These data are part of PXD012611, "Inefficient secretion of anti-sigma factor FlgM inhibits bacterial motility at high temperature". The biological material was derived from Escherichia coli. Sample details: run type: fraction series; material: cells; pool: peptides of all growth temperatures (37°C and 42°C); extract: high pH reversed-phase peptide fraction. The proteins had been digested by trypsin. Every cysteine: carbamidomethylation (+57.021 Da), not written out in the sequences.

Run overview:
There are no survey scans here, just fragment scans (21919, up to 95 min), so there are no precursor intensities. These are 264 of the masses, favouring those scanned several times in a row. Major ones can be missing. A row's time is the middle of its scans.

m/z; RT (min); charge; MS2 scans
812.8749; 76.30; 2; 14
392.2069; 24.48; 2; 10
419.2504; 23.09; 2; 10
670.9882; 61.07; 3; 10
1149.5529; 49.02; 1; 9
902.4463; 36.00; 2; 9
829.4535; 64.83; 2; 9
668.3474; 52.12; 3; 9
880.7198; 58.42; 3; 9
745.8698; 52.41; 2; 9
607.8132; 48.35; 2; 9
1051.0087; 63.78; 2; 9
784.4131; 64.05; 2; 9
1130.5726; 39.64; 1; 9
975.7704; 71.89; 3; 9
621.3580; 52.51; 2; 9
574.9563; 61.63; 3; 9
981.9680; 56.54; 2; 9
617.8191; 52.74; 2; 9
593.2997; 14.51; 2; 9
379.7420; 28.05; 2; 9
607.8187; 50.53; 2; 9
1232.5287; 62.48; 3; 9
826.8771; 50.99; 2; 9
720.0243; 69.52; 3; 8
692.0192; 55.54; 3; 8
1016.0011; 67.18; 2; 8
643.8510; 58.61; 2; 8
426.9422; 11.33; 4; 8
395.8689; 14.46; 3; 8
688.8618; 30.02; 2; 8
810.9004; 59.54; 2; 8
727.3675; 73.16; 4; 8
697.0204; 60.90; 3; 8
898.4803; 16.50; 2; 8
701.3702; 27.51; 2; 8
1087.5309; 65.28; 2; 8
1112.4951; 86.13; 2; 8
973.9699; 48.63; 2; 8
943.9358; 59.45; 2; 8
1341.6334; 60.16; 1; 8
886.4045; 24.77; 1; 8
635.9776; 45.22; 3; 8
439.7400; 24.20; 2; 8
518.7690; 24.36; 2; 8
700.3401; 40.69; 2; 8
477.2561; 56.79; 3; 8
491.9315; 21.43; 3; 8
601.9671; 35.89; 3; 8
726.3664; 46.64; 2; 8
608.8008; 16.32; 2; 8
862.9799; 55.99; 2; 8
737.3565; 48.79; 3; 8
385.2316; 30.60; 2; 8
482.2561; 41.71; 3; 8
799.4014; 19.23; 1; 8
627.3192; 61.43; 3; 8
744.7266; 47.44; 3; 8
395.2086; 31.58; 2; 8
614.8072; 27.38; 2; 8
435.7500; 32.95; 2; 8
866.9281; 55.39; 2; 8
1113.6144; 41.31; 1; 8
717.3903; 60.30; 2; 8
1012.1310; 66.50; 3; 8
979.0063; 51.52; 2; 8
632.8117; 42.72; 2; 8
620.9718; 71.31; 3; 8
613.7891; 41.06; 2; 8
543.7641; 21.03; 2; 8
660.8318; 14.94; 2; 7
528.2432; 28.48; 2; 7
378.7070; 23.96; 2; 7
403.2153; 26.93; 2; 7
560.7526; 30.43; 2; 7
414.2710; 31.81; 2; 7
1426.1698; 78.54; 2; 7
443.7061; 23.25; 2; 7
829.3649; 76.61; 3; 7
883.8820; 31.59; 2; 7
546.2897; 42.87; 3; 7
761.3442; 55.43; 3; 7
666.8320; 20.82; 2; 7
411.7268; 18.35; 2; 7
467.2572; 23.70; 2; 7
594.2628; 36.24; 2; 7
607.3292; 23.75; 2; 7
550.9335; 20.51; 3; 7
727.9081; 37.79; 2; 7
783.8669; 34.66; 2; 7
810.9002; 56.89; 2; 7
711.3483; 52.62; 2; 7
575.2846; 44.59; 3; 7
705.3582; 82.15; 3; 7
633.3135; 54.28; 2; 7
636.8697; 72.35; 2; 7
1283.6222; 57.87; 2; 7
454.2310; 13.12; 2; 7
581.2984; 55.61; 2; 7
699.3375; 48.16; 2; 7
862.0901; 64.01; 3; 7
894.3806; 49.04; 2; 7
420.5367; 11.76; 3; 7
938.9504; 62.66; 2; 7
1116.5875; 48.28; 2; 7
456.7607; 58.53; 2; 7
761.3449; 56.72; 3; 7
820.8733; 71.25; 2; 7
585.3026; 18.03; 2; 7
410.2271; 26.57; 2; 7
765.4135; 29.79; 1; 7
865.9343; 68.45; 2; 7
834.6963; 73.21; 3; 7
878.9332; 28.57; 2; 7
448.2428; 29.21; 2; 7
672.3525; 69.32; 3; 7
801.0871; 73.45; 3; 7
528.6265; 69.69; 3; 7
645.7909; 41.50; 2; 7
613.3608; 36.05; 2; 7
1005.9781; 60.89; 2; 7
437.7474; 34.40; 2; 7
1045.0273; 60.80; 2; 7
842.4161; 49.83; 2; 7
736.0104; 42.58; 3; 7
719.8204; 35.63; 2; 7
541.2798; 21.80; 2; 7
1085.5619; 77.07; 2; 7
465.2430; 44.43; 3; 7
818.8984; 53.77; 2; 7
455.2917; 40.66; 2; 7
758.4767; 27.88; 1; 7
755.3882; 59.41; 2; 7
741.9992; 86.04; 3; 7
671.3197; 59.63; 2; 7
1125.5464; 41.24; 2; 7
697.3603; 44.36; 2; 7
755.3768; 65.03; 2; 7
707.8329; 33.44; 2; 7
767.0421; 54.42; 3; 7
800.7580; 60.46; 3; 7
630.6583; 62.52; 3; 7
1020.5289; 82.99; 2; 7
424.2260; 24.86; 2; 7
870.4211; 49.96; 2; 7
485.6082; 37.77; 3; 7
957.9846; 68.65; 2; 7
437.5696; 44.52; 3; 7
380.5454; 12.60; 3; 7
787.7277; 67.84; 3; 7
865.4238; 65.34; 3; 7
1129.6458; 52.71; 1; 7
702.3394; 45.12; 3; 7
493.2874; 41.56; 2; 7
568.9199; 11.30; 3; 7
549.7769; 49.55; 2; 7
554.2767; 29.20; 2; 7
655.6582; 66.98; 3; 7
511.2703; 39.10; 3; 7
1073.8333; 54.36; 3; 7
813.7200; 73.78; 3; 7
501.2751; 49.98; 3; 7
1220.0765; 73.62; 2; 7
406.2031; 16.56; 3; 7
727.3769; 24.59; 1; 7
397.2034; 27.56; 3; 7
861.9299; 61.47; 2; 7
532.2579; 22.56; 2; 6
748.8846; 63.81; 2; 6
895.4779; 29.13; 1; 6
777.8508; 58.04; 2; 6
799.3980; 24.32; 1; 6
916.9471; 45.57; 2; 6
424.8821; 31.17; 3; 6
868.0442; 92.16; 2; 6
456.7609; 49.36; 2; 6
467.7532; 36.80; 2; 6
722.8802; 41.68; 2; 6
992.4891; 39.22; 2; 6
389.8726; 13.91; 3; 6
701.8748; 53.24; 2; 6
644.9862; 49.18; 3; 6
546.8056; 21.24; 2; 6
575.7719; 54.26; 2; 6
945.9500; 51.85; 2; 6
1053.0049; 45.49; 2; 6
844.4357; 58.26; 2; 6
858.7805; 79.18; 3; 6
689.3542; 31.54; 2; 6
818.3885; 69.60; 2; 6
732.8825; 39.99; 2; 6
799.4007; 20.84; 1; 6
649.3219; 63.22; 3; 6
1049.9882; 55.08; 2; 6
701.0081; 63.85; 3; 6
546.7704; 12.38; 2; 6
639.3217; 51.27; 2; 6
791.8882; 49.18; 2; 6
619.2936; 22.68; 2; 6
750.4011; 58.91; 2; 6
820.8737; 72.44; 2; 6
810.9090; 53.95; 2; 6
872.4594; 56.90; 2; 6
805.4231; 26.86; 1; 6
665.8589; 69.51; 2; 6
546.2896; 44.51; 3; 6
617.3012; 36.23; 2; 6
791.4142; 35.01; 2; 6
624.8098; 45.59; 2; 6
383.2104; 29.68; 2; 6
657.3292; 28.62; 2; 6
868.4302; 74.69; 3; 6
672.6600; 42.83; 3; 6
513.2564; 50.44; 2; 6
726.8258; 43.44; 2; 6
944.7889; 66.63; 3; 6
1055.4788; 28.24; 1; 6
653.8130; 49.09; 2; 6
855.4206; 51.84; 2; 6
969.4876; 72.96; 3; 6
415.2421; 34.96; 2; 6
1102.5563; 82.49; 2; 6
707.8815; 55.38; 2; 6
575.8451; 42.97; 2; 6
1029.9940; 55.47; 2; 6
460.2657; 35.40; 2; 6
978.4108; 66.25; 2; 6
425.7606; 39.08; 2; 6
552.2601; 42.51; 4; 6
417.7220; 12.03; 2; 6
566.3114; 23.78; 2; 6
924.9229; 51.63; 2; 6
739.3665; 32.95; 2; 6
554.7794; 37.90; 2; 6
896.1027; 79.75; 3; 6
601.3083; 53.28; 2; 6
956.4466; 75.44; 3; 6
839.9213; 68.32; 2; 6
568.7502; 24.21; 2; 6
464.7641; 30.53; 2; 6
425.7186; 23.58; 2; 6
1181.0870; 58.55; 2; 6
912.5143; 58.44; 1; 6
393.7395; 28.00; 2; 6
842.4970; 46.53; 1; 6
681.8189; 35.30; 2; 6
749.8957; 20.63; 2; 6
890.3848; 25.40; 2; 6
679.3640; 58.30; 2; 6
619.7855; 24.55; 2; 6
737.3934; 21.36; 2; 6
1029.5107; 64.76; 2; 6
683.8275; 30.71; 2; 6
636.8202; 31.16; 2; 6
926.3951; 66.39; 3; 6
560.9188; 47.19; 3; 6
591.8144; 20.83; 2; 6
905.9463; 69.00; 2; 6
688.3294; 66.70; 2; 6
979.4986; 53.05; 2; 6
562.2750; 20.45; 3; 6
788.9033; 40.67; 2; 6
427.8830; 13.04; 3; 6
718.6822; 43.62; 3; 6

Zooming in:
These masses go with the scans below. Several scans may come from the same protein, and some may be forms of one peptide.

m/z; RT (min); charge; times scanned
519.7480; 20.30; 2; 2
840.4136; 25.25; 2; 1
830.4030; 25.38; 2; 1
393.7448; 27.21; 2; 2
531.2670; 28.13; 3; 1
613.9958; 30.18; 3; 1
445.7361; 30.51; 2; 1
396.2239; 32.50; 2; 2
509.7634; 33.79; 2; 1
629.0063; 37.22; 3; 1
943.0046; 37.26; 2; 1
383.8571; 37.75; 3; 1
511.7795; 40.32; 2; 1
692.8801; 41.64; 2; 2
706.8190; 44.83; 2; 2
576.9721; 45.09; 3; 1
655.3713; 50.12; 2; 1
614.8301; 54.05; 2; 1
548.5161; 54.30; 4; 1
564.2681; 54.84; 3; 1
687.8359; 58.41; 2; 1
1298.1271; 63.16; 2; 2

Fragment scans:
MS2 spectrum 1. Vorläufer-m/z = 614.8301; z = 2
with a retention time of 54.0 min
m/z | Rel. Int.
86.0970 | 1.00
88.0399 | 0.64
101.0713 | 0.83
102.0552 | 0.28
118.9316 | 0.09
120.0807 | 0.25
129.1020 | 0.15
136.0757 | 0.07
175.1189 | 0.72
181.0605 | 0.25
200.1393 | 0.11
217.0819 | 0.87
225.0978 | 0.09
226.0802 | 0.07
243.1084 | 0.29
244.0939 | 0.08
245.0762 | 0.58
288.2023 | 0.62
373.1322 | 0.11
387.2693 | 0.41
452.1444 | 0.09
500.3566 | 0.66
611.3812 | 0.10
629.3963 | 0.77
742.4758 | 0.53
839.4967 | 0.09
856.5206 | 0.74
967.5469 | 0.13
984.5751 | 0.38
Putative IDs:
- DEQNLELVLR	almost certain
Annotated peaks: 86.0970 = imm L/I | 88.0399 = a1 | 101.0713 = imm Q | 102.0552 = imm E | 175.1189 = y1 | 217.0819 = a2 | 243.1084 = internal-QN | 245.0762 = b2 | 288.2023 = y2 | 373.1322 = b3 | 387.2693 = y3 | 500.3566 = y4 | 611.3812 = y5-H2O | 629.3963 = y5 | 742.4758 = y6 | 839.4967 = y7-NH3 | 856.5206 = y7 | 967.5469 = y8-NH3 | 984.5751 = y8

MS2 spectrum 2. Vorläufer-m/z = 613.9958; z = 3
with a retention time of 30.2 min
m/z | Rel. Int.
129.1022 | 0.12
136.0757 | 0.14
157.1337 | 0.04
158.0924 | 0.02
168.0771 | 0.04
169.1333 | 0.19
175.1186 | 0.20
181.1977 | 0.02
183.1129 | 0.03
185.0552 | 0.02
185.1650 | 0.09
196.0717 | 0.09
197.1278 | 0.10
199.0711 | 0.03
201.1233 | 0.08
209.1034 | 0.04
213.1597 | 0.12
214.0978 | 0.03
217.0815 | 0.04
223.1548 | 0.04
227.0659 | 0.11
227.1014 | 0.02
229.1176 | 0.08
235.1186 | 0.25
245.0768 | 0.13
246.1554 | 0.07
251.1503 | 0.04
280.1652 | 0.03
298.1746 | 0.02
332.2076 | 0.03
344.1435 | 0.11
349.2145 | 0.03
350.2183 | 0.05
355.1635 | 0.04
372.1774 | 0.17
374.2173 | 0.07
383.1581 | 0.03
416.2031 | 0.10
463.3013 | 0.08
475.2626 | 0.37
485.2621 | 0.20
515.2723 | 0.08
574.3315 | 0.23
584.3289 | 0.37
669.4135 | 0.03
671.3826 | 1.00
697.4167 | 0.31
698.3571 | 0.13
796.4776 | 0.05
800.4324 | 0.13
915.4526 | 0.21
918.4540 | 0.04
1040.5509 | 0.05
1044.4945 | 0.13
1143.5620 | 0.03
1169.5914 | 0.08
Putative IDs:
- PHHIVIVEDEPVTQAR	almost certain
Annotated peaks: 158.0924 = y1-NH3 | 169.1333 = internal-PV-CO | 175.1186 = y1 | 183.1129 = internal-VT-H2O | 185.1650 = internal-IV-CO | 197.1278 = internal-PV | 201.1233 = internal-VT | 213.1597 = internal-IV | 217.0815 = internal-ED-CO | 223.1548 = internal-HI-CO | 227.0659 = internal-ED-H2O | 227.1014 = internal-EP | 229.1176 = internal-VE | 235.1186 = b2 | 245.0768 = internal-ED | 246.1554 = y2 | 251.1503 = internal-HI | 280.1652 = internal-PVT-H2O | 298.1746 = internal-PVT | 344.1435 = internal-VED | 349.2145 = b6++ | 350.2183 = internal-HIV | 372.1774 = b3 | 374.2173 = y3 | 463.3013 = internal-HIVI | 475.2626 = y4 | 485.2621 = b4 | 574.3315 = y5 | 584.3289 = b5 | 671.3826 = y6 | 697.4167 = b6 | 796.4776 = b7 | 800.4324 = y7 | 915.4526 = y8 | 1040.5509 = b9 | 1044.4945 = y9 | 1143.5620 = y10 | 1169.5914 = b10

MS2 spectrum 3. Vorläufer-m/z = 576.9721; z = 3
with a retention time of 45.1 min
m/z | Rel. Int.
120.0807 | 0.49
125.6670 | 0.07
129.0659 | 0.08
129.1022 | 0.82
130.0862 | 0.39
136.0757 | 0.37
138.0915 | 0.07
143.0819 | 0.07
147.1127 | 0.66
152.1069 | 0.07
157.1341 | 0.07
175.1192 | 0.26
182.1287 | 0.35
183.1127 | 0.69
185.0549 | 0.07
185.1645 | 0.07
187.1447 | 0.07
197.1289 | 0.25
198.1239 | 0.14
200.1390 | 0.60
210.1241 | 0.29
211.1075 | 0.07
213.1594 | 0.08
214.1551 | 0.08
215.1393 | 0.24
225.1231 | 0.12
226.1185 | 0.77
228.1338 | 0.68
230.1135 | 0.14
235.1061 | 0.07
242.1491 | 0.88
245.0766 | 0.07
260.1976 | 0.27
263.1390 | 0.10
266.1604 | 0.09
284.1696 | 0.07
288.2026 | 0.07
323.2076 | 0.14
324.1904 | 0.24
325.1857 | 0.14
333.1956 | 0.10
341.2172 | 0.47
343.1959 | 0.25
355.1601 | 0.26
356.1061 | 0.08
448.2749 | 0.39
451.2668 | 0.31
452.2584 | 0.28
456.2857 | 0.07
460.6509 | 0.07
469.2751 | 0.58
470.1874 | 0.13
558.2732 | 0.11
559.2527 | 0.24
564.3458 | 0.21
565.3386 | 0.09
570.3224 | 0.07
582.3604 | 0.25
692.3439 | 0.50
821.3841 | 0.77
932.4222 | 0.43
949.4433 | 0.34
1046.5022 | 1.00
Putative IDs:
- QVIQLTPQEDESTLK	almost certain
Annotated peaks: 129.1022 = y1-H2O | 130.0862 = y1-NH3 | 147.1127 = y1 | 185.1645 = internal-VI-CO | 187.1447 = internal-LT-CO | 197.1289 = internal-LT-H2O | 198.1239 = internal-PQ-CO | 200.1390 = a2 | 210.1241 = b2-H2O | 211.1075 = b2-NH3 | 213.1594 = internal-VI | 214.1551 = internal-IQ-CO | 215.1393 = internal-LT | 226.1185 = internal-PQ | 228.1338 = b2 | 242.1491 = internal-IQ | 245.0766 = internal-ED | 260.1976 = y2 | 323.2076 = b3-H2O | 324.1904 = b3-NH3 | 325.1857 = internal-QLT-H2O | 341.2172 = b3 | 343.1959 = internal-QLT | 355.1601 = internal-PQE | 448.2749 = y4 | 451.2668 = b4-H2O | 469.2751 = b4 | 470.1874 = internal-PQED | 564.3458 = b5-H2O | 565.3386 = b5-NH3 | 582.3604 = b5 | 692.3439 = y6 | 821.3841 = y7 | 932.4222 = y8-NH3 | 949.4433 = y8 | 1046.5022 = y9

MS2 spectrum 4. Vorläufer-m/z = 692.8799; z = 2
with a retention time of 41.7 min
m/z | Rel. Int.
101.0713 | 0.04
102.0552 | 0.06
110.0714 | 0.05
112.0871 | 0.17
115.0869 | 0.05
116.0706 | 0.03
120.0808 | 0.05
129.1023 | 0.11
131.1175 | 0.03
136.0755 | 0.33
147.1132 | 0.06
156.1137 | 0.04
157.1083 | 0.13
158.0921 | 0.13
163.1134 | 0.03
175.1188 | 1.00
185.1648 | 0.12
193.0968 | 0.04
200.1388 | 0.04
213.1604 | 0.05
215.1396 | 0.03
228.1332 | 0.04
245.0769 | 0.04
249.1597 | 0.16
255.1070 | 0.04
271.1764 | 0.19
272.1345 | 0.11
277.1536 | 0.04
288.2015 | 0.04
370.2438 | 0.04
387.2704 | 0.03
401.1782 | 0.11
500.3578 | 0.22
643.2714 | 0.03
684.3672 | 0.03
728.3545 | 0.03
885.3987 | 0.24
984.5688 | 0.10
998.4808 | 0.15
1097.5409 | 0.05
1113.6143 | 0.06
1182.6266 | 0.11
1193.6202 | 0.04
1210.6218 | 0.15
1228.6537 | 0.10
Against scan 1, this peptide measures about 156.10 Da heavier. Recurring here: scan 1's y1, y2, y3, y4 and y8. Moved by the same mass: scan 1's b2 to 401.1782 (b3 here).
Putative IDs:
- RDEQNLELVLR	almost certain
Annotated peaks: 101.0713 = imm Q | 102.0552 = imm E | 112.0871 = imm R-NH3 | 157.1083 = y1-H2O | 158.0921 = y1-NH3 | 175.1188 = y1 | 185.1648 = internal-LV-CO | 200.1388 = internal-NL-CO | 213.1604 = internal-LV | 228.1332 = internal-NL | 245.0769 = internal-DE | 255.1070 = b2-NH3 | 271.1764 = y2-NH3 | 272.1345 = b2 | 288.2015 = y2 | 370.2438 = y3-NH3 | 387.2704 = y3 | 401.1782 = b3 | 500.3578 = y4 | 643.2714 = b5 | 684.3672 = p-NH3++ | 885.3987 = b7 | 984.5688 = y8 | 998.4808 = b8 | 1097.5409 = b9 | 1113.6143 = y9 | 1193.6202 = b10-NH3 | 1210.6218 = b10 | 1228.6537 = y10

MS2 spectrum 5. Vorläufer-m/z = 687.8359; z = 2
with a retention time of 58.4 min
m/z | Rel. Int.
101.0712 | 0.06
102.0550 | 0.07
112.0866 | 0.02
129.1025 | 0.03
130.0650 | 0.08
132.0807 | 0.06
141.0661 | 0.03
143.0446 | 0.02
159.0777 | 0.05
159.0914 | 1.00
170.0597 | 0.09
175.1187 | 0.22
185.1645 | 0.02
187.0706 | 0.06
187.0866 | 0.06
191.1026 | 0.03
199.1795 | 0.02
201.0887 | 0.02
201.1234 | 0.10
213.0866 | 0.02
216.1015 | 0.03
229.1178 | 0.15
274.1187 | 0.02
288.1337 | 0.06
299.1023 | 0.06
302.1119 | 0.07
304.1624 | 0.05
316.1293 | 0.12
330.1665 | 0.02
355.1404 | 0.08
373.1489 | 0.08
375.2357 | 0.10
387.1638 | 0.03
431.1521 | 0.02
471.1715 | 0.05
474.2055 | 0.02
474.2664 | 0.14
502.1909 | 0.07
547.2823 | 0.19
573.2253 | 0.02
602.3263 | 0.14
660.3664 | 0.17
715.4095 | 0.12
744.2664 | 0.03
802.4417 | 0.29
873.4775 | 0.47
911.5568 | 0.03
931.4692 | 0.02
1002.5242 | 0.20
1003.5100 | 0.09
Putative IDs:
- ADWEASLQGLER	almost certain
Annotated peaks: 101.0712 = imm Q | 102.0550 = imm E | 112.0866 = imm R-NH3 | 159.0777 = a2 | 159.0914 = imm W | 175.1187 = y1 | 187.0706 = b2 | 201.0887 = internal-EA | 201.1234 = internal-SL | 274.1187 = internal-DW-CO | 288.1337 = internal-WE-CO | 302.1119 = internal-DW | 304.1624 = y2 | 316.1293 = internal-WE | 355.1404 = b3-H2O | 373.1489 = b3 | 387.1638 = internal-WEA | 431.1521 = internal-DWE | 474.2664 = y4 | 502.1909 = b4 | 573.2253 = b5 | 602.3263 = y5 | 715.4095 = y6 | 802.4417 = y7 | 873.4775 = y8 | 1002.5242 = y9

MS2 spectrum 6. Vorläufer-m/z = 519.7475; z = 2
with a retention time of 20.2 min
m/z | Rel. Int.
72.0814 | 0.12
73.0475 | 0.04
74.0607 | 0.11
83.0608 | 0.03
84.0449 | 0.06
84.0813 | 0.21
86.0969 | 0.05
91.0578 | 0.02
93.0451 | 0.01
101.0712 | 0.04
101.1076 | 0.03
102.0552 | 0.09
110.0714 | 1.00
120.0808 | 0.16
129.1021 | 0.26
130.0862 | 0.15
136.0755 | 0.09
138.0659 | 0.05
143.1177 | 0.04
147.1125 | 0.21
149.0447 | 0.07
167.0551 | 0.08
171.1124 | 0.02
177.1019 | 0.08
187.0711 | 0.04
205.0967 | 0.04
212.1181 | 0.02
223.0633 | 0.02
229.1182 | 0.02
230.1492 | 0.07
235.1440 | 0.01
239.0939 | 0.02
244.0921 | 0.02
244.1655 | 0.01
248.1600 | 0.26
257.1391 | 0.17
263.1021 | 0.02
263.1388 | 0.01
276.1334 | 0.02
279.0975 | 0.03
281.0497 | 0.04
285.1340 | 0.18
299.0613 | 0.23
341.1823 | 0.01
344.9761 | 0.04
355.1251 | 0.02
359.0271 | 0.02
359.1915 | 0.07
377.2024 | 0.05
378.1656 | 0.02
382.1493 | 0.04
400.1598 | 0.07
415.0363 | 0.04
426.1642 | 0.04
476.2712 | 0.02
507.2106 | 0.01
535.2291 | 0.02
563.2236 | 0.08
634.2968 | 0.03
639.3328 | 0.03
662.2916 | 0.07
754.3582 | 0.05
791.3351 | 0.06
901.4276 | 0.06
Putative IDs:
- HFDYVETK	almost certain
Annotated peaks: 72.0814 = imm V | 74.0607 = imm T | 84.0449 = imm E-H2O | 84.0813 = imm K-NH3 | 101.1076 = imm K | 102.0552 = imm E | 110.0714 = imm H | 120.0808 = imm F | 129.1021 = y1-H2O | 130.0862 = y1-NH3 | 136.0755 = imm Y | 147.1125 = y1 | 229.1182 = internal-VE | 230.1492 = y2-H2O | 235.1440 = internal-YV-CO | 248.1600 = y2 | 257.1391 = a2 | 263.1021 = internal-FD | 263.1388 = internal-YV | 279.0975 = internal-DY | 285.1340 = b2 | 359.1915 = y3-H2O | 377.2024 = y3 | 378.1656 = internal-DYV | 382.1493 = b3-H2O | 400.1598 = b3 | 426.1642 = internal-FDY | 476.2712 = y4 | 507.2106 = internal-DYVE | 535.2291 = a4 | 563.2236 = b4 | 634.2968 = a5 | 639.3328 = y5 | 662.2916 = b5 | 754.3582 = y6 | 791.3351 = b6 | 901.4276 = y7

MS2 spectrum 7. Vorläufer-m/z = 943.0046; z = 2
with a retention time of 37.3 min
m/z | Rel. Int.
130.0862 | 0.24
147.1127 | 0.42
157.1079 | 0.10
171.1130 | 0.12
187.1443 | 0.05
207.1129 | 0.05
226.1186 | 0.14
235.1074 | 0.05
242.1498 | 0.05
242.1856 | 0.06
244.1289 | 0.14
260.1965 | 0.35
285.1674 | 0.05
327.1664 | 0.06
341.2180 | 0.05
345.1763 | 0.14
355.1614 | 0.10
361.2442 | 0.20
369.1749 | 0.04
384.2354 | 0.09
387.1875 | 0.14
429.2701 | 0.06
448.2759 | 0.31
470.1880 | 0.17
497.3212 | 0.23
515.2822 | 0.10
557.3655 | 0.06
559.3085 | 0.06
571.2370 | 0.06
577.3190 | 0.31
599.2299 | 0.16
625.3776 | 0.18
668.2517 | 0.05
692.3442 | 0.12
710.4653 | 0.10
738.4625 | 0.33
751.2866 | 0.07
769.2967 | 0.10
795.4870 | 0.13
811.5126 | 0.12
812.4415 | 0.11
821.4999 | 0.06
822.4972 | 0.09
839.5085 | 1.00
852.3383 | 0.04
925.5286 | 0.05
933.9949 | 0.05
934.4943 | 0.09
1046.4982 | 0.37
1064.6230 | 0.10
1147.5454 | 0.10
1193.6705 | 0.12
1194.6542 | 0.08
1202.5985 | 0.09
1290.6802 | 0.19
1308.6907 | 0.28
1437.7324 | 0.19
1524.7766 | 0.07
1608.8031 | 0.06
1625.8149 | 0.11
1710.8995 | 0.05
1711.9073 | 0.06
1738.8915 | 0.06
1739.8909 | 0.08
Against scan 3, this peptide measures about 156.10 Da heavier. Shared peaks include that scan's y1, y2, y4, y6 and y9. Shifted by that mass: that scan's b2 to 384.2354 (b3 here), b3 to 497.3212 (b4 here), b4 to 625.3776 (b5 here), b5 to 738.4625 (b6 here).
Putative IDs:
- RQVIQLTPQEDESTLK	almost certain
Annotated peaks: 130.0862 = y1-NH3 | 147.1127 = y1 | 226.1186 = internal-PQ | 242.1498 = internal-IQ | 242.1856 = y2-H2O | 260.1965 = y2 | 285.1674 = b2 | 327.1664 = internal-TPQ | 341.2180 = internal-QVI | 355.1614 = internal-PQE | 361.2442 = y3 | 384.2354 = b3 | 448.2759 = y4 | 470.1880 = internal-PQED | 497.3212 = b4 | 559.3085 = y5-H2O | 577.3190 = y5 | 599.2299 = internal-PQEDE | 625.3776 = b5 | 692.3442 = y6 | 710.4653 = a6 | 738.4625 = b6 | 811.5126 = a7 | 821.4999 = b7-H2O | 839.5085 = b7 | 933.9949 = p-H2O++ | 934.4943 = p-NH3++ | 1046.4982 = y9 | 1064.6230 = b9 | 1147.5454 = y10 | 1193.6705 = b10 | 1290.6802 = b11-H2O | 1308.6907 = b11 | 1437.7324 = b12 | 1524.7766 = b13 | 1625.8149 = b14 | 1710.8995 = y15-H2O | 1711.9073 = y15-H2O M+1 | 1738.8915 = b15 | 1739.8909 = b15 M+1

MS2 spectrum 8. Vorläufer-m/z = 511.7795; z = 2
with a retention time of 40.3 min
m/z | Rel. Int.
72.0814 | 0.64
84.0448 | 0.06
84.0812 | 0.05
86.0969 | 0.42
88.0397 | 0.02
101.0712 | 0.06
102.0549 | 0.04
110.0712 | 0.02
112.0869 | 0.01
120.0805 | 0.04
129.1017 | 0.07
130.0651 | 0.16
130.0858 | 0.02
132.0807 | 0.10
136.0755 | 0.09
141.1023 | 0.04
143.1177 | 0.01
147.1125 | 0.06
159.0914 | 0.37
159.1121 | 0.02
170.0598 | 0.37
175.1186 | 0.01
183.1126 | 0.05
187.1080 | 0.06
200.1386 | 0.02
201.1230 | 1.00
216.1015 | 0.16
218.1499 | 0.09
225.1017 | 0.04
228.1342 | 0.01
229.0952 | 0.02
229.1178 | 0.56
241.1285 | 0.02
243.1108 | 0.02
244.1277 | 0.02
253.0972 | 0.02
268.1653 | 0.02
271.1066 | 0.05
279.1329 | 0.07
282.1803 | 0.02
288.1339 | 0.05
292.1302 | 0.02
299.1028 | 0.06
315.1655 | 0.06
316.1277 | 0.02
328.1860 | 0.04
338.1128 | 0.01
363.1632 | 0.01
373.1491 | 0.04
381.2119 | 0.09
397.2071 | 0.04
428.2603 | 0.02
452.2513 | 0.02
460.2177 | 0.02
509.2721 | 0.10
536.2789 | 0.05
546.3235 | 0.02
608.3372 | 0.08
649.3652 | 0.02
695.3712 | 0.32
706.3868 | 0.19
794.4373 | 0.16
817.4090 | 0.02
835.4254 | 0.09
Putative IDs:
- DLVSVGAYAK	almost certain
Annotated peaks: 72.0814 = imm V | 84.0812 = imm K-NH3 | 86.0969 = imm L/I | 88.0397 = a1 | 129.1017 = y1-H2O | 130.0858 = y1-NH3 | 136.0755 = imm Y | 147.1125 = y1 | 159.1121 = internal-VS-CO | 187.1080 = internal-VS | 200.1386 = y2-H2O | 201.1230 = a2 | 218.1499 = y2 | 228.1342 = internal-VGA | 229.1178 = b2 | 244.1277 = internal-SVG | 292.1302 = internal-GAY | 315.1655 = internal-SVGA | 328.1860 = b3 | 363.1632 = internal-GAYA | 381.2119 = y3 | 397.2071 = b4-H2O | 452.2513 = y4 | 509.2721 = y5 | 608.3372 = y6 | 695.3712 = y7 | 794.4373 = y8

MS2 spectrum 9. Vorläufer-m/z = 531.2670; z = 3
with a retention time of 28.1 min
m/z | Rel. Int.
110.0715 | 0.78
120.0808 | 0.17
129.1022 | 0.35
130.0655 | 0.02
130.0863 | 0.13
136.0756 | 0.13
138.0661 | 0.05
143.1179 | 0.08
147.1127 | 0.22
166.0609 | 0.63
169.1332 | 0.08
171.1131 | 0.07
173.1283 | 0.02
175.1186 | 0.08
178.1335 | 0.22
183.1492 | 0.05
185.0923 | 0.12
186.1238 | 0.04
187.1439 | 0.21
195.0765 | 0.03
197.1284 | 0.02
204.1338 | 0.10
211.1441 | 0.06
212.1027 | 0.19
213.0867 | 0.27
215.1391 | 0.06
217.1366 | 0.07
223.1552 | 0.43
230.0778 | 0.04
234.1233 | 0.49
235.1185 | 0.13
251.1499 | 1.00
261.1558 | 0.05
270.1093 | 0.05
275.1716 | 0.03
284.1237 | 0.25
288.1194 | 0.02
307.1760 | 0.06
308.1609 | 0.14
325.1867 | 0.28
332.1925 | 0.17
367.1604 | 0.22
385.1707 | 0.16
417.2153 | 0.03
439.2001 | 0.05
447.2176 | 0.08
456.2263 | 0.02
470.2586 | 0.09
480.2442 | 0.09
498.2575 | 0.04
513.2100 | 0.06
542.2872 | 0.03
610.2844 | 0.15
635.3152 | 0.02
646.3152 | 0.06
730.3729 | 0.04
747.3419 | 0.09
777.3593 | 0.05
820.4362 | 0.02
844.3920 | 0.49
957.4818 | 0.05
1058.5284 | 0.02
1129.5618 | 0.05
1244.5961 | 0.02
Putative IDs:
- LHPDATLPHYDAGGK	almost certain
Annotated peaks: 110.0715 = imm H | 129.1022 = y1-H2O | 130.0863 = y1-NH3 | 136.0756 = imm Y | 147.1127 = y1 | 183.1492 = internal-LP-CO | 185.0923 = internal-PD-CO | 186.1238 = y2-H2O | 187.1439 = internal-TL-CO | 197.1284 = internal-TL-H2O | 204.1338 = y2 | 211.1441 = internal-LP | 213.0867 = internal-PD | 215.1391 = internal-TL | 223.1552 = a2 | 235.1185 = internal-HP | 251.1499 = b2 | 261.1558 = y3 | 270.1093 = internal-DAT-H2O | 284.1237 = internal-PDA | 288.1194 = internal-DAT | 332.1925 = y4 | 385.1707 = internal-PDAT | 447.2176 = y5 | 498.2575 = internal-PDATL | 513.2100 = internal-PHYD | 610.2844 = y6 | 635.3152 = b6 | 747.3419 = y7 | 844.3920 = y8 | 957.4818 = y9 | 1058.5284 = y10 | 1129.5618 = y11 | 1244.5961 = y12

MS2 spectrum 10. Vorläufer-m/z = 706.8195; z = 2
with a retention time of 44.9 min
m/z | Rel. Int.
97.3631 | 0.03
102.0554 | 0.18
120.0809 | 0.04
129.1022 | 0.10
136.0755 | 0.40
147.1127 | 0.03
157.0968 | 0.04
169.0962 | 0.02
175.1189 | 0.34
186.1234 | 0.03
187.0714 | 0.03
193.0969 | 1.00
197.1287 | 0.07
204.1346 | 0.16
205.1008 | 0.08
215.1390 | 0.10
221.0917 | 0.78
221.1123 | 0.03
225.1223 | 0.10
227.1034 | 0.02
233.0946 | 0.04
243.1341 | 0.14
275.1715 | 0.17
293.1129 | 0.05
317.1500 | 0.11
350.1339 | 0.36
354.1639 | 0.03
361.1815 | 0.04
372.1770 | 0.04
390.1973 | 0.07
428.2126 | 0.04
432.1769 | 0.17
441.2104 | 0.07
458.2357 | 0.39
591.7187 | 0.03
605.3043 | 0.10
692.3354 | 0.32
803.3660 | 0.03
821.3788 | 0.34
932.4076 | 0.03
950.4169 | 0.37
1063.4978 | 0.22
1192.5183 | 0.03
Putative IDs:
- GYELEESFPADR	almost certain
Annotated peaks: 102.0554 = imm E | 120.0809 = imm F | 136.0755 = imm Y | 169.0962 = internal-PA | 175.1189 = y1 | 187.0714 = internal-AD | 193.0969 = a2 | 215.1390 = internal-EL-CO | 221.0917 = b2 | 225.1223 = internal-EL-H2O | 243.1341 = internal-EL | 293.1129 = internal-YE | 350.1339 = b3 | 354.1639 = internal-ELE-H2O | 361.1815 = y3 | 372.1770 = internal-ELE | 441.2104 = y4-NH3 | 458.2357 = y4 | 605.3043 = y5 | 692.3354 = y6 | 803.3660 = y7-H2O | 821.3788 = y7 | 932.4076 = y8-H2O | 950.4169 = y8 | 1063.4978 = y9

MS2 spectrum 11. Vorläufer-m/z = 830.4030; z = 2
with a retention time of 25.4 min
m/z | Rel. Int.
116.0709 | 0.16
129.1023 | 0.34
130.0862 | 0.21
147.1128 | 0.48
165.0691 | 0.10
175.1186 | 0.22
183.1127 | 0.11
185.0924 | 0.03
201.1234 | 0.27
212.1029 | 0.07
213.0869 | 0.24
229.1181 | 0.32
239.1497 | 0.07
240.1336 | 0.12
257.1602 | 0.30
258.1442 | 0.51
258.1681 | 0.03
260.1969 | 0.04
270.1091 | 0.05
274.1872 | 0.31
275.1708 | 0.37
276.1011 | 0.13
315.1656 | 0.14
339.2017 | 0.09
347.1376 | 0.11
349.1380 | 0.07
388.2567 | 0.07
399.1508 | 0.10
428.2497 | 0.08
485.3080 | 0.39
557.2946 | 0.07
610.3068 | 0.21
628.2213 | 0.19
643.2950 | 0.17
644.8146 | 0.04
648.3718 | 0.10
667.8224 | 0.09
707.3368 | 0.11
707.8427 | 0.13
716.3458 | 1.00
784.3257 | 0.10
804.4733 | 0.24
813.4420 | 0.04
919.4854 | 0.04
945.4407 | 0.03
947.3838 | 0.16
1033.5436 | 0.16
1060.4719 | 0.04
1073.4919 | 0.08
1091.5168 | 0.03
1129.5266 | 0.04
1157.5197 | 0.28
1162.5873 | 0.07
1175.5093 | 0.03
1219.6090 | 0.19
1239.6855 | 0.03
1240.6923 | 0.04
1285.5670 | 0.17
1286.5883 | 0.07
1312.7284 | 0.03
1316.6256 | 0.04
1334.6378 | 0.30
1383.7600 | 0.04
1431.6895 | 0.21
Putative IDs:
- IDPN(+0.98)GENDRYPLQK	almost certain
Annotated peaks: 129.1023 = y1-H2O | 130.0862 = y1-NH3 | 147.1128 = y1 | 185.0924 = internal-DP-CO | 201.1234 = a2 | 213.0869 = internal-DP | 229.1181 = b2 | 257.1602 = y2-H2O | 258.1442 = y2-NH3 | 270.1091 = internal-PN(+0.98)G | 275.1708 = y2 | 339.2017 = internal-PLQ | 388.2567 = y3 | 399.1508 = internal-PN(+0.98)GE | 485.3080 = y4 | 610.3068 = y10++ | 628.2213 = internal-PN(+0.98)GEND | 648.3718 = y5 | 667.8224 = y11++ | 707.3368 = y12-H2O++ | 707.8427 = y12-H2O++ M+1 | 716.3458 = y12++ | 804.4733 = y6 | 1033.5436 = y8 | 1162.5873 = y9 | 1219.6090 = y10 | 1316.6256 = y11-H2O | 1334.6378 = y11 | 1431.6895 = y12

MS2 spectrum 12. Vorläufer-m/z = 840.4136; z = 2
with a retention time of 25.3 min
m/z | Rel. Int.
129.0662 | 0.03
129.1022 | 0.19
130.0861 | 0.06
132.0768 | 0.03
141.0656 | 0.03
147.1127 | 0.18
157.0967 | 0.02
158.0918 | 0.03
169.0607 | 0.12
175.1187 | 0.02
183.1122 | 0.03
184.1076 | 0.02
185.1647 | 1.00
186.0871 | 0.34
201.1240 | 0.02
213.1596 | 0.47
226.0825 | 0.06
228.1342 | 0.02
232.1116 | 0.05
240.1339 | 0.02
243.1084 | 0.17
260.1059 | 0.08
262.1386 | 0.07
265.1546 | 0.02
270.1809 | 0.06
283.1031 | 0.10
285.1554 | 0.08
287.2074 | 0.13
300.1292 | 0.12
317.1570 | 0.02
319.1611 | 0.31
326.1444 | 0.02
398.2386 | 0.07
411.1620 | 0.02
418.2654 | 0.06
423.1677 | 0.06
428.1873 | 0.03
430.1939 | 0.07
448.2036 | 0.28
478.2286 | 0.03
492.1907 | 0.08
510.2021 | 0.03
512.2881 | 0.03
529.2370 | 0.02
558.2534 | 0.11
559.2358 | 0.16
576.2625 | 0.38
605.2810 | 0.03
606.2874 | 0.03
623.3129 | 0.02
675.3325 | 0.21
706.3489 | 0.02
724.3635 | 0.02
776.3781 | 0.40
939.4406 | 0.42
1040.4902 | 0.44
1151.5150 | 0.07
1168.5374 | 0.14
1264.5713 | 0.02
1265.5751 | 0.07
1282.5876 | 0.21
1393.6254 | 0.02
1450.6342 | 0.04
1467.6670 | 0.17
Putative IDs:
- LVGQNQTYTVQEGDK	almost certain
Annotated peaks: 129.1022 = y1-H2O | 130.0861 = y1-NH3 | 147.1127 = y1 | 157.0967 = internal-VG | 158.0918 = internal-GQ-CO | 183.1122 = internal-TV-H2O | 185.1647 = a2 | 186.0871 = internal-GQ | 201.1240 = internal-TV | 213.1596 = b2 | 228.1342 = internal-VQ | 243.1084 = internal-QN | 262.1386 = y2 | 270.1809 = b3 | 285.1554 = internal-VGQ | 300.1292 = internal-GQN | 319.1611 = y3 | 398.2386 = b4 | 428.1873 = internal-GQNQ | 430.1939 = y4-H2O | 448.2036 = y4 | 558.2534 = y5-H2O | 559.2358 = y5-NH3 | 576.2625 = y5 | 623.3129 = b6-NH3 | 675.3325 = y6 | 724.3635 = b7-NH3 | 776.3781 = y7 | 939.4406 = y8 | 1040.4902 = y9 | 1151.5150 = y10-NH3 | 1168.5374 = y10 | 1264.5713 = y11-H2O | 1265.5751 = y11-NH3 | 1282.5876 = y11 | 1393.6254 = y12-NH3 | 1450.6342 = y13-NH3 | 1467.6670 = y13

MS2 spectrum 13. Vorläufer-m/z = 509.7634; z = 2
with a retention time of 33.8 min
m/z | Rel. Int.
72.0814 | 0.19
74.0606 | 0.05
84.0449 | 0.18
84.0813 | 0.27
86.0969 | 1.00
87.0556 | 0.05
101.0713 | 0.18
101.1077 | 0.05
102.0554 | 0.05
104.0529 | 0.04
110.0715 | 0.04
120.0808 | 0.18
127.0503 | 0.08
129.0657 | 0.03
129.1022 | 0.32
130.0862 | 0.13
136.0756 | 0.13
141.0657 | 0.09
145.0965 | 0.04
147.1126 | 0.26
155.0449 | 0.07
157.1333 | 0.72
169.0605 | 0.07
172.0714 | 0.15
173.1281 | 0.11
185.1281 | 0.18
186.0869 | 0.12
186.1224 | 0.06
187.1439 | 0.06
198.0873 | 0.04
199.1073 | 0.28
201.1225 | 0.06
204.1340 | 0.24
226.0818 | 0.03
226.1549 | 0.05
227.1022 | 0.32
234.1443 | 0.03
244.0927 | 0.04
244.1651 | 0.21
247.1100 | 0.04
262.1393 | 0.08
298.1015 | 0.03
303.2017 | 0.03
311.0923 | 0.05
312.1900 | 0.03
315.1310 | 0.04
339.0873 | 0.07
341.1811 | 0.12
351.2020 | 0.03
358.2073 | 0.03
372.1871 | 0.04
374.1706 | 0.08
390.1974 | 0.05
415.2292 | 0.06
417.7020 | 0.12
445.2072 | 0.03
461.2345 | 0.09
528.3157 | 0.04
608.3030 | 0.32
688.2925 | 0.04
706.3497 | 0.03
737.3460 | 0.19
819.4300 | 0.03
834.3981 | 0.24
Putative IDs:
- ALPEFAQDK	almost certain
Annotated peaks: 84.0449 = imm E-H2O | 84.0813 = imm K-NH3 | 86.0969 = imm L/I | 101.0713 = imm Q | 101.1077 = imm K | 102.0554 = imm E | 120.0808 = imm F | 129.1022 = y1-H2O | 130.0862 = y1-NH3 | 147.1126 = y1 | 157.1333 = a2 | 185.1281 = b2 | 199.1073 = internal-PE-CO | 227.1022 = internal-PE | 244.0927 = internal-QD | 262.1393 = y2 | 315.1310 = internal-AQD | 372.1871 = y3-H2O | 374.1706 = internal-PEF | 390.1974 = y3 | 417.7020 = y7++ | 445.2072 = internal-PEFA | 461.2345 = y4 | 608.3030 = y5 | 688.2925 = internal-PEFAQD | 737.3460 = y6 | 834.3981 = y7

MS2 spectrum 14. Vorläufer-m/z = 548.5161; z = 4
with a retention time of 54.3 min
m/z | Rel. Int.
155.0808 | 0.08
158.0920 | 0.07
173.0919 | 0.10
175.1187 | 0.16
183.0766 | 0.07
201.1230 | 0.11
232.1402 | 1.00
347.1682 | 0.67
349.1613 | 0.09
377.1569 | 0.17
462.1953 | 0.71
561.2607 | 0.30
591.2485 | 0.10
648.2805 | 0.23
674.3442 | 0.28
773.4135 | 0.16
Putative IDs:
- EAGHVDGPEEFHLVIVDN(+0.98)GR	highly likely
Annotated peaks: 155.0808 = internal-GP | 158.0920 = y1-NH3 | 173.0919 = a2 | 175.1187 = y1 | 183.0766 = b2-H2O | 232.1402 = y2 | 347.1682 = y3 | 377.1569 = b4-H2O | 462.1953 = y4 | 561.2607 = y5 | 591.2485 = b6-H2O | 648.2805 = b7-H2O | 674.3442 = y6 | 773.4135 = y7

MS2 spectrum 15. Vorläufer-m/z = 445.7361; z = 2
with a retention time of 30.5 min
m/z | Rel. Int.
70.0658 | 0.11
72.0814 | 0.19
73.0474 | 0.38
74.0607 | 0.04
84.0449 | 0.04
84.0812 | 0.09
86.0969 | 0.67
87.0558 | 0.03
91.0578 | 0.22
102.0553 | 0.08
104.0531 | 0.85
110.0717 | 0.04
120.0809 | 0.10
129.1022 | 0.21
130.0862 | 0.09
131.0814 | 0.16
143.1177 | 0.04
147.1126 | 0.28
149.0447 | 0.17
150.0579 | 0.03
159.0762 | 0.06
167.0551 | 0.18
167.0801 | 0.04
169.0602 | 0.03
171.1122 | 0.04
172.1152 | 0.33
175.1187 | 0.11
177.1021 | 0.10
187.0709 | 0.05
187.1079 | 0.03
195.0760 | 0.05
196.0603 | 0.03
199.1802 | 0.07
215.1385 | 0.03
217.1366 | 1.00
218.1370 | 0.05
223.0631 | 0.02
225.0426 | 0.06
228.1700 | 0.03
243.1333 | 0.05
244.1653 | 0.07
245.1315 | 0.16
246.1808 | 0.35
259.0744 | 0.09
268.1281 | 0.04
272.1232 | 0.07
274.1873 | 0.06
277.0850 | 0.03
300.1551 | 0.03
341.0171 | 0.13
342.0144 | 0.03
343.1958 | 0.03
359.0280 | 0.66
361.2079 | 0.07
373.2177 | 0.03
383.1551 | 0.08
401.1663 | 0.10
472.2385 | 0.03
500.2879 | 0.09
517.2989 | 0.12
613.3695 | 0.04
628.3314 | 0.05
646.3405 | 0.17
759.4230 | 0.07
Putative IDs:
- MLEGVDVK	almost certain
Annotated peaks: 72.0814 = imm V | 84.0449 = imm E-H2O | 84.0812 = imm K-NH3 | 86.0969 = imm L/I | 102.0553 = imm E | 104.0531 = imm M | 129.1022 = y1-H2O | 130.0862 = y1-NH3 | 147.1126 = y1 | 159.0762 = internal-EG-CO | 169.0602 = internal-EG-H2O | 187.0709 = internal-EG | 215.1385 = internal-LE-CO | 217.1366 = a2 | 228.1700 = y2-H2O | 243.1333 = internal-LE | 245.1315 = b2 | 246.1808 = y2 | 272.1232 = internal-GVD | 300.1551 = internal-LEG | 343.1958 = y3-H2O | 361.2079 = y3 | 401.1663 = internal-EGVD | 517.2989 = y5 | 628.3314 = y6-H2O | 646.3405 = y6 | 759.4230 = y7

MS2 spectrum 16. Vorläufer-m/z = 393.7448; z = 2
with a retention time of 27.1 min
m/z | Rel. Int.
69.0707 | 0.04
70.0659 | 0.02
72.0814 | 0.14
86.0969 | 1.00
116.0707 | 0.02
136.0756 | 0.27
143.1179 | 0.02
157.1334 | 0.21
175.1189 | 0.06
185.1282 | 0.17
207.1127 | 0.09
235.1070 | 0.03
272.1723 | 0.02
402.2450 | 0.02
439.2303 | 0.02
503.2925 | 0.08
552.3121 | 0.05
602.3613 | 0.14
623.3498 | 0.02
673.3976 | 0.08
Putative IDs:
- IAVTNLR	almost certain
Annotated peaks: 72.0814 = imm V | 86.0969 = imm L/I | 157.1334 = a2 | 175.1189 = y1 | 185.1282 = b2 | 402.2450 = y3 | 503.2925 = y4 | 602.3613 = y5 | 673.3976 = y6

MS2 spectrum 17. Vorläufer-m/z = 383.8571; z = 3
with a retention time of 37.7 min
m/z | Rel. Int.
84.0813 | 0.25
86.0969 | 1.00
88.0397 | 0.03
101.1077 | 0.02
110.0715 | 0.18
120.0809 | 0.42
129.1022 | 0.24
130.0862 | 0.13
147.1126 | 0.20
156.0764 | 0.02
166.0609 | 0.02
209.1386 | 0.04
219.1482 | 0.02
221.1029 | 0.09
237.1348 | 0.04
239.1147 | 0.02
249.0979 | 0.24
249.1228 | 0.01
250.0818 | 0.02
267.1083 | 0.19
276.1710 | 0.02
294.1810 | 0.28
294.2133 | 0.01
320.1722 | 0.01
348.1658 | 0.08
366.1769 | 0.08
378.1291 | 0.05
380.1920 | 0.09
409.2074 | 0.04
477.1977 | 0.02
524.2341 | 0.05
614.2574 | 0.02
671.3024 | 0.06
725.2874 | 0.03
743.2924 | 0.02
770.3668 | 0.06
Putative IDs:
- IEHVFDDFK	almost certain
Annotated peaks: 84.0813 = imm K-NH3 | 86.0969 = imm L/I | 88.0397 = imm D | 101.1077 = imm K | 110.0715 = imm H | 120.0809 = imm F | 129.1022 = y1-H2O | 130.0862 = y1-NH3 | 147.1126 = y1 | 209.1386 = internal-HV-CO | 237.1348 = internal-HV | 239.1147 = internal-EH-CO | 249.0979 = internal-EH-H2O | 267.1083 = internal-EH | 276.1710 = y2-H2O | 294.1810 = y2 | 348.1658 = internal-EHV-H2O | 366.1769 = internal-EHV | 378.1291 = internal-FDD | 380.1920 = b3 | 409.2074 = y3 | 477.1977 = internal-VFDD | 524.2341 = y4 | 671.3024 = y5 | 770.3668 = y6

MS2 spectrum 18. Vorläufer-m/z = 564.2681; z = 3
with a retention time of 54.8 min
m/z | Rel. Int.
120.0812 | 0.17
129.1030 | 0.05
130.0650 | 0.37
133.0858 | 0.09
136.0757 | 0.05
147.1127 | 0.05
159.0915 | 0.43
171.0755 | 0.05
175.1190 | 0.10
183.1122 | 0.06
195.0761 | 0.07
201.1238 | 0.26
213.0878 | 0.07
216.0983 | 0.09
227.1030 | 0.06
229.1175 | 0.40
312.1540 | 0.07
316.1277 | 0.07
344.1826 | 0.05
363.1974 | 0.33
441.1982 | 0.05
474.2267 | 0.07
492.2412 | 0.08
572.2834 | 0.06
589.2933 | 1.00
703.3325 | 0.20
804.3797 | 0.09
Putative IDs:
- IDLTEWETNPESTR	almost certain
Annotated peaks: 159.0915 = imm W | 175.1190 = y1 | 201.1238 = a2 | 216.0983 = internal-TN | 227.1030 = internal-PE | 229.1175 = b2 | 316.1277 = internal-EW | 344.1826 = internal-LTE | 363.1974 = y3 | 474.2267 = y4-H2O | 492.2412 = y4 | 572.2834 = b5 | 589.2933 = y5 | 703.3325 = y6 | 804.3797 = y7

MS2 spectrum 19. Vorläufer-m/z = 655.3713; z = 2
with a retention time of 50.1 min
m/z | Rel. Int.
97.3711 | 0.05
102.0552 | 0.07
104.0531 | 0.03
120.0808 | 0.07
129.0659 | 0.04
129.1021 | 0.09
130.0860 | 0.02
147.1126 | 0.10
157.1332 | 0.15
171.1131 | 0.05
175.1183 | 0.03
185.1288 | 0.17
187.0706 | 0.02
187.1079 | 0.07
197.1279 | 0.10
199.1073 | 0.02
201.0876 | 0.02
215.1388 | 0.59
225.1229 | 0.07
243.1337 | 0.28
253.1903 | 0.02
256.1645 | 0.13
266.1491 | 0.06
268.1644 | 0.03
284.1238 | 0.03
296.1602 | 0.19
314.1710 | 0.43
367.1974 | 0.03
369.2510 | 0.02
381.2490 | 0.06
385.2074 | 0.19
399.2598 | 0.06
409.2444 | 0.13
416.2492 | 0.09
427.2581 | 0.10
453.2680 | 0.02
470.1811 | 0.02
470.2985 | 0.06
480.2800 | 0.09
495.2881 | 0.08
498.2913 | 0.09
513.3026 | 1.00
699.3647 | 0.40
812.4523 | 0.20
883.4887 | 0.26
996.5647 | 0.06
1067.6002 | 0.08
Putative IDs:
- EIALAIGEPPATK	almost certain
Annotated peaks: 102.0552 = a1 | 129.1021 = y1-H2O | 130.0860 = y1-NH3 | 147.1126 = y1 | 157.1332 = internal-IA-CO | 171.1131 = internal-IG | 185.1288 = internal-IA | 187.0706 = internal-GE | 215.1388 = a2 | 225.1229 = b2-H2O | 243.1337 = b2 | 256.1645 = internal-ALA | 266.1491 = internal-PPA | 284.1238 = internal-GEP | 296.1602 = b3-H2O | 314.1710 = b3 | 367.1974 = internal-PPAT | 369.2510 = internal-IALA | 399.2598 = a4 | 409.2444 = b4-H2O | 416.2492 = y4 | 427.2581 = b4 | 470.2985 = a5 | 480.2800 = b5-H2O | 495.2881 = y5-H2O | 498.2913 = b5 | 513.3026 = y5 | 699.3647 = y7 | 812.4523 = y8 | 883.4887 = y9 | 996.5647 = y10 | 1067.6002 = y11

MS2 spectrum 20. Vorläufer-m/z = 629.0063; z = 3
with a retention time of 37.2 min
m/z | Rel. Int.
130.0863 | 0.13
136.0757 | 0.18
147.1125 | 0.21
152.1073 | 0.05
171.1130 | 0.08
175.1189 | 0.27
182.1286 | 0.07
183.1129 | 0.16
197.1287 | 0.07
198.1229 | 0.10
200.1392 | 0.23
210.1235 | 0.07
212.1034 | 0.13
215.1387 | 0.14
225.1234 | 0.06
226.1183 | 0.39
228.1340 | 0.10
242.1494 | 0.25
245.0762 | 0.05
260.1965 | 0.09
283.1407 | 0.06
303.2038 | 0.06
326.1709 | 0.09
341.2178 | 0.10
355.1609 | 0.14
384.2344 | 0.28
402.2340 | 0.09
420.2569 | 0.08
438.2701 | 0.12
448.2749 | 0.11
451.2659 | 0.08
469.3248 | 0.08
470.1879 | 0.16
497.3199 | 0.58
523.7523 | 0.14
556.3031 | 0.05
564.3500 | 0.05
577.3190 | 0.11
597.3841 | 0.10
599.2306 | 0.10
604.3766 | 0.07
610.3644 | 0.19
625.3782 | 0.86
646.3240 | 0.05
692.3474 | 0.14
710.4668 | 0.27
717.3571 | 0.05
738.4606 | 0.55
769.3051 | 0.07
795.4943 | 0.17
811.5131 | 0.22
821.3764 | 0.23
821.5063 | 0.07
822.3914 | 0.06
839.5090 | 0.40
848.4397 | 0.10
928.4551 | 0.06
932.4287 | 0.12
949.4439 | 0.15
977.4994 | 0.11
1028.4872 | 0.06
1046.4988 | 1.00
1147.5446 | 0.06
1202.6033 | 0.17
Same neutral mass as scan 7, in a different charge state and at about the same time. The peaks in common include that scan's b7, y1, y2, y4, y5, y6, y9 and y10.
Putative IDs:
- RQVIQLTPQEDESTLK	almost certain
Annotated peaks: 130.0863 = y1-NH3 | 147.1125 = y1 | 197.1287 = internal-LT-H2O | 198.1229 = internal-PQ-CO | 200.1392 = internal-QV-CO | 215.1387 = internal-LT | 226.1183 = internal-PQ | 228.1340 = internal-QV | 242.1494 = internal-IQ | 245.0762 = internal-ED | 260.1965 = y2 | 341.2178 = internal-QVI | 355.1609 = internal-PQE | 384.2344 = b3 | 420.2569 = b7++ | 448.2749 = y4 | 469.3248 = a4 | 470.1879 = internal-PQED | 497.3199 = b4 | 523.7523 = y9++ | 577.3190 = y5 | 597.3841 = a5 | 599.2306 = internal-PQEDE | 625.3782 = b5 | 692.3474 = y6 | 710.4668 = a6 | 738.4606 = b6 | 811.5131 = a7 | 839.5090 = b7 | 949.4439 = y8 | 1028.4872 = y9-H2O | 1046.4988 = y9 | 1147.5446 = y10

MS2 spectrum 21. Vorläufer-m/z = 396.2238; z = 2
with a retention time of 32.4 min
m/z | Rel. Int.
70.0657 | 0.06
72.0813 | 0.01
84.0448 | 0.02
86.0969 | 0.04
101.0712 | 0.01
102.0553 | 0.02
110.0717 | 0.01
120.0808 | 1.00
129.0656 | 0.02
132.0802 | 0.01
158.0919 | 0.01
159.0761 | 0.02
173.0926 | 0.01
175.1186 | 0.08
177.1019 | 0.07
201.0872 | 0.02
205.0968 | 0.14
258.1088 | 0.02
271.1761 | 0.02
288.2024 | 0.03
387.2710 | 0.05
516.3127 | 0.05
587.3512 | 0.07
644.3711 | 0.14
Putative IDs:
- FGAEVLR	almost certain
Annotated peaks: 72.0813 = imm V | 84.0448 = imm E-H2O | 86.0969 = imm L/I | 101.0712 = internal-GA-CO | 102.0553 = imm E | 120.0808 = imm F | 129.0656 = internal-GA | 158.0919 = y1-NH3 | 173.0926 = internal-AE-CO | 175.1186 = y1 | 177.1019 = a2 | 201.0872 = internal-AE | 205.0968 = b2 | 258.1088 = internal-GAE | 271.1761 = y2-NH3 | 288.2024 = y2 | 387.2710 = y3 | 516.3127 = y4 | 587.3512 = y5 | 644.3711 = y6

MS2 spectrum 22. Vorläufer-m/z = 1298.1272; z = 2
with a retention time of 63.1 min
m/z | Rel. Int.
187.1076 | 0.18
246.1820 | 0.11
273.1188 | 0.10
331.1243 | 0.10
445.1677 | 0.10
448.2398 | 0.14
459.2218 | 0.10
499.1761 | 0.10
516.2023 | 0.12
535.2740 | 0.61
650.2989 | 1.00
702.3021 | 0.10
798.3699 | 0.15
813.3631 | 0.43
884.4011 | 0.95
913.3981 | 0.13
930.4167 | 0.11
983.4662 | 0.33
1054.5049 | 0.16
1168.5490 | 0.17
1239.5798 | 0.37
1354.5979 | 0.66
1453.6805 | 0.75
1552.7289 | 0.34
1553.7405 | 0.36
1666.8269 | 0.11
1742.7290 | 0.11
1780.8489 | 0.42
Putative IDs: no reliable match

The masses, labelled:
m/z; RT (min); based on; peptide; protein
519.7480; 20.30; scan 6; HFDYVETK; glf
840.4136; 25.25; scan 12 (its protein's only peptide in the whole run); LVGQNQTYTVQEGDK; ynhG (rests on one peptide)
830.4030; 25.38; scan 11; IDPN(+0.98)GENDRYPLQK; nuoB
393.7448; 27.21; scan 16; IAVTNLR; nuoB
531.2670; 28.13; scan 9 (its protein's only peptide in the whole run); LHPDATLPHYDAGGK; yahJ (rests on one peptide)
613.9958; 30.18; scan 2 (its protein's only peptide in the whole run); PHHIVIVEDEPVTQAR; torR (rests on one peptide)
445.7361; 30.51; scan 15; MLEGVDVK; glf
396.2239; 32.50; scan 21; FGAEVLR; nuoB
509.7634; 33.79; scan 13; ALPEFAQDK; dppD
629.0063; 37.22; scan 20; RQVIQLTPQEDESTLK; eco
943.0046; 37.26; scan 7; RQVIQLTPQEDESTLK; eco
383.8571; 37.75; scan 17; IEHVFDDFK; bcp
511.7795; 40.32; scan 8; DLVSVGAYAK; fliI
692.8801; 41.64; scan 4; RDEQNLELVLR; yejK
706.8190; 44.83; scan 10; GYELEESFPADR; yejK
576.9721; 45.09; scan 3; QVIQLTPQEDESTLK; eco
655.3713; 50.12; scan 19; EIALAIGEPPATK; fliI
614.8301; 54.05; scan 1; DEQNLELVLR; yejK
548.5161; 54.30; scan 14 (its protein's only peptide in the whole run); EAGHVDGPEEFHLVIVDN(+0.98)GR; ykgF (rests on one peptide)
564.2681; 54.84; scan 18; IDLTEWETNPESTR; yejK
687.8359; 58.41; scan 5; ADWEASLQGLER; fliI
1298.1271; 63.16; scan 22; unassigned; -

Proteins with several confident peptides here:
- Scans 1, 4, 10 and 18: 4 peptides of Nucleoid-associated protein YejK (yejK, Q8XE68). These scans cover residues 16-26, 152-165 and 265-276 of its 335 residues.
- Scans 3, 7 and 20: 2 peptides of Ecotin (eco, Q8XE46). These scans cover residues 42-57 of its 162 residues.
- Scans 5, 8 and 19: 3 peptides of Flagellum-specific ATP synthase (fliI, P52612). These scans cover residues 283-295, 403-412 and 440-451 of its 457 residues.
- Scans 6 and 15: 2 peptides of UDP-galactopyranose mutase (glf, P37747). These scans cover residues 201-208 and 284-291 of its 367 residues.
- Scans 11, 16 and 21: 3 peptides of NADH-quinone oxidoreductase subunit B (nuoB, P0AFC9). These scans cover residues 8-21, 81-87 and 209-215 of its 220 residues.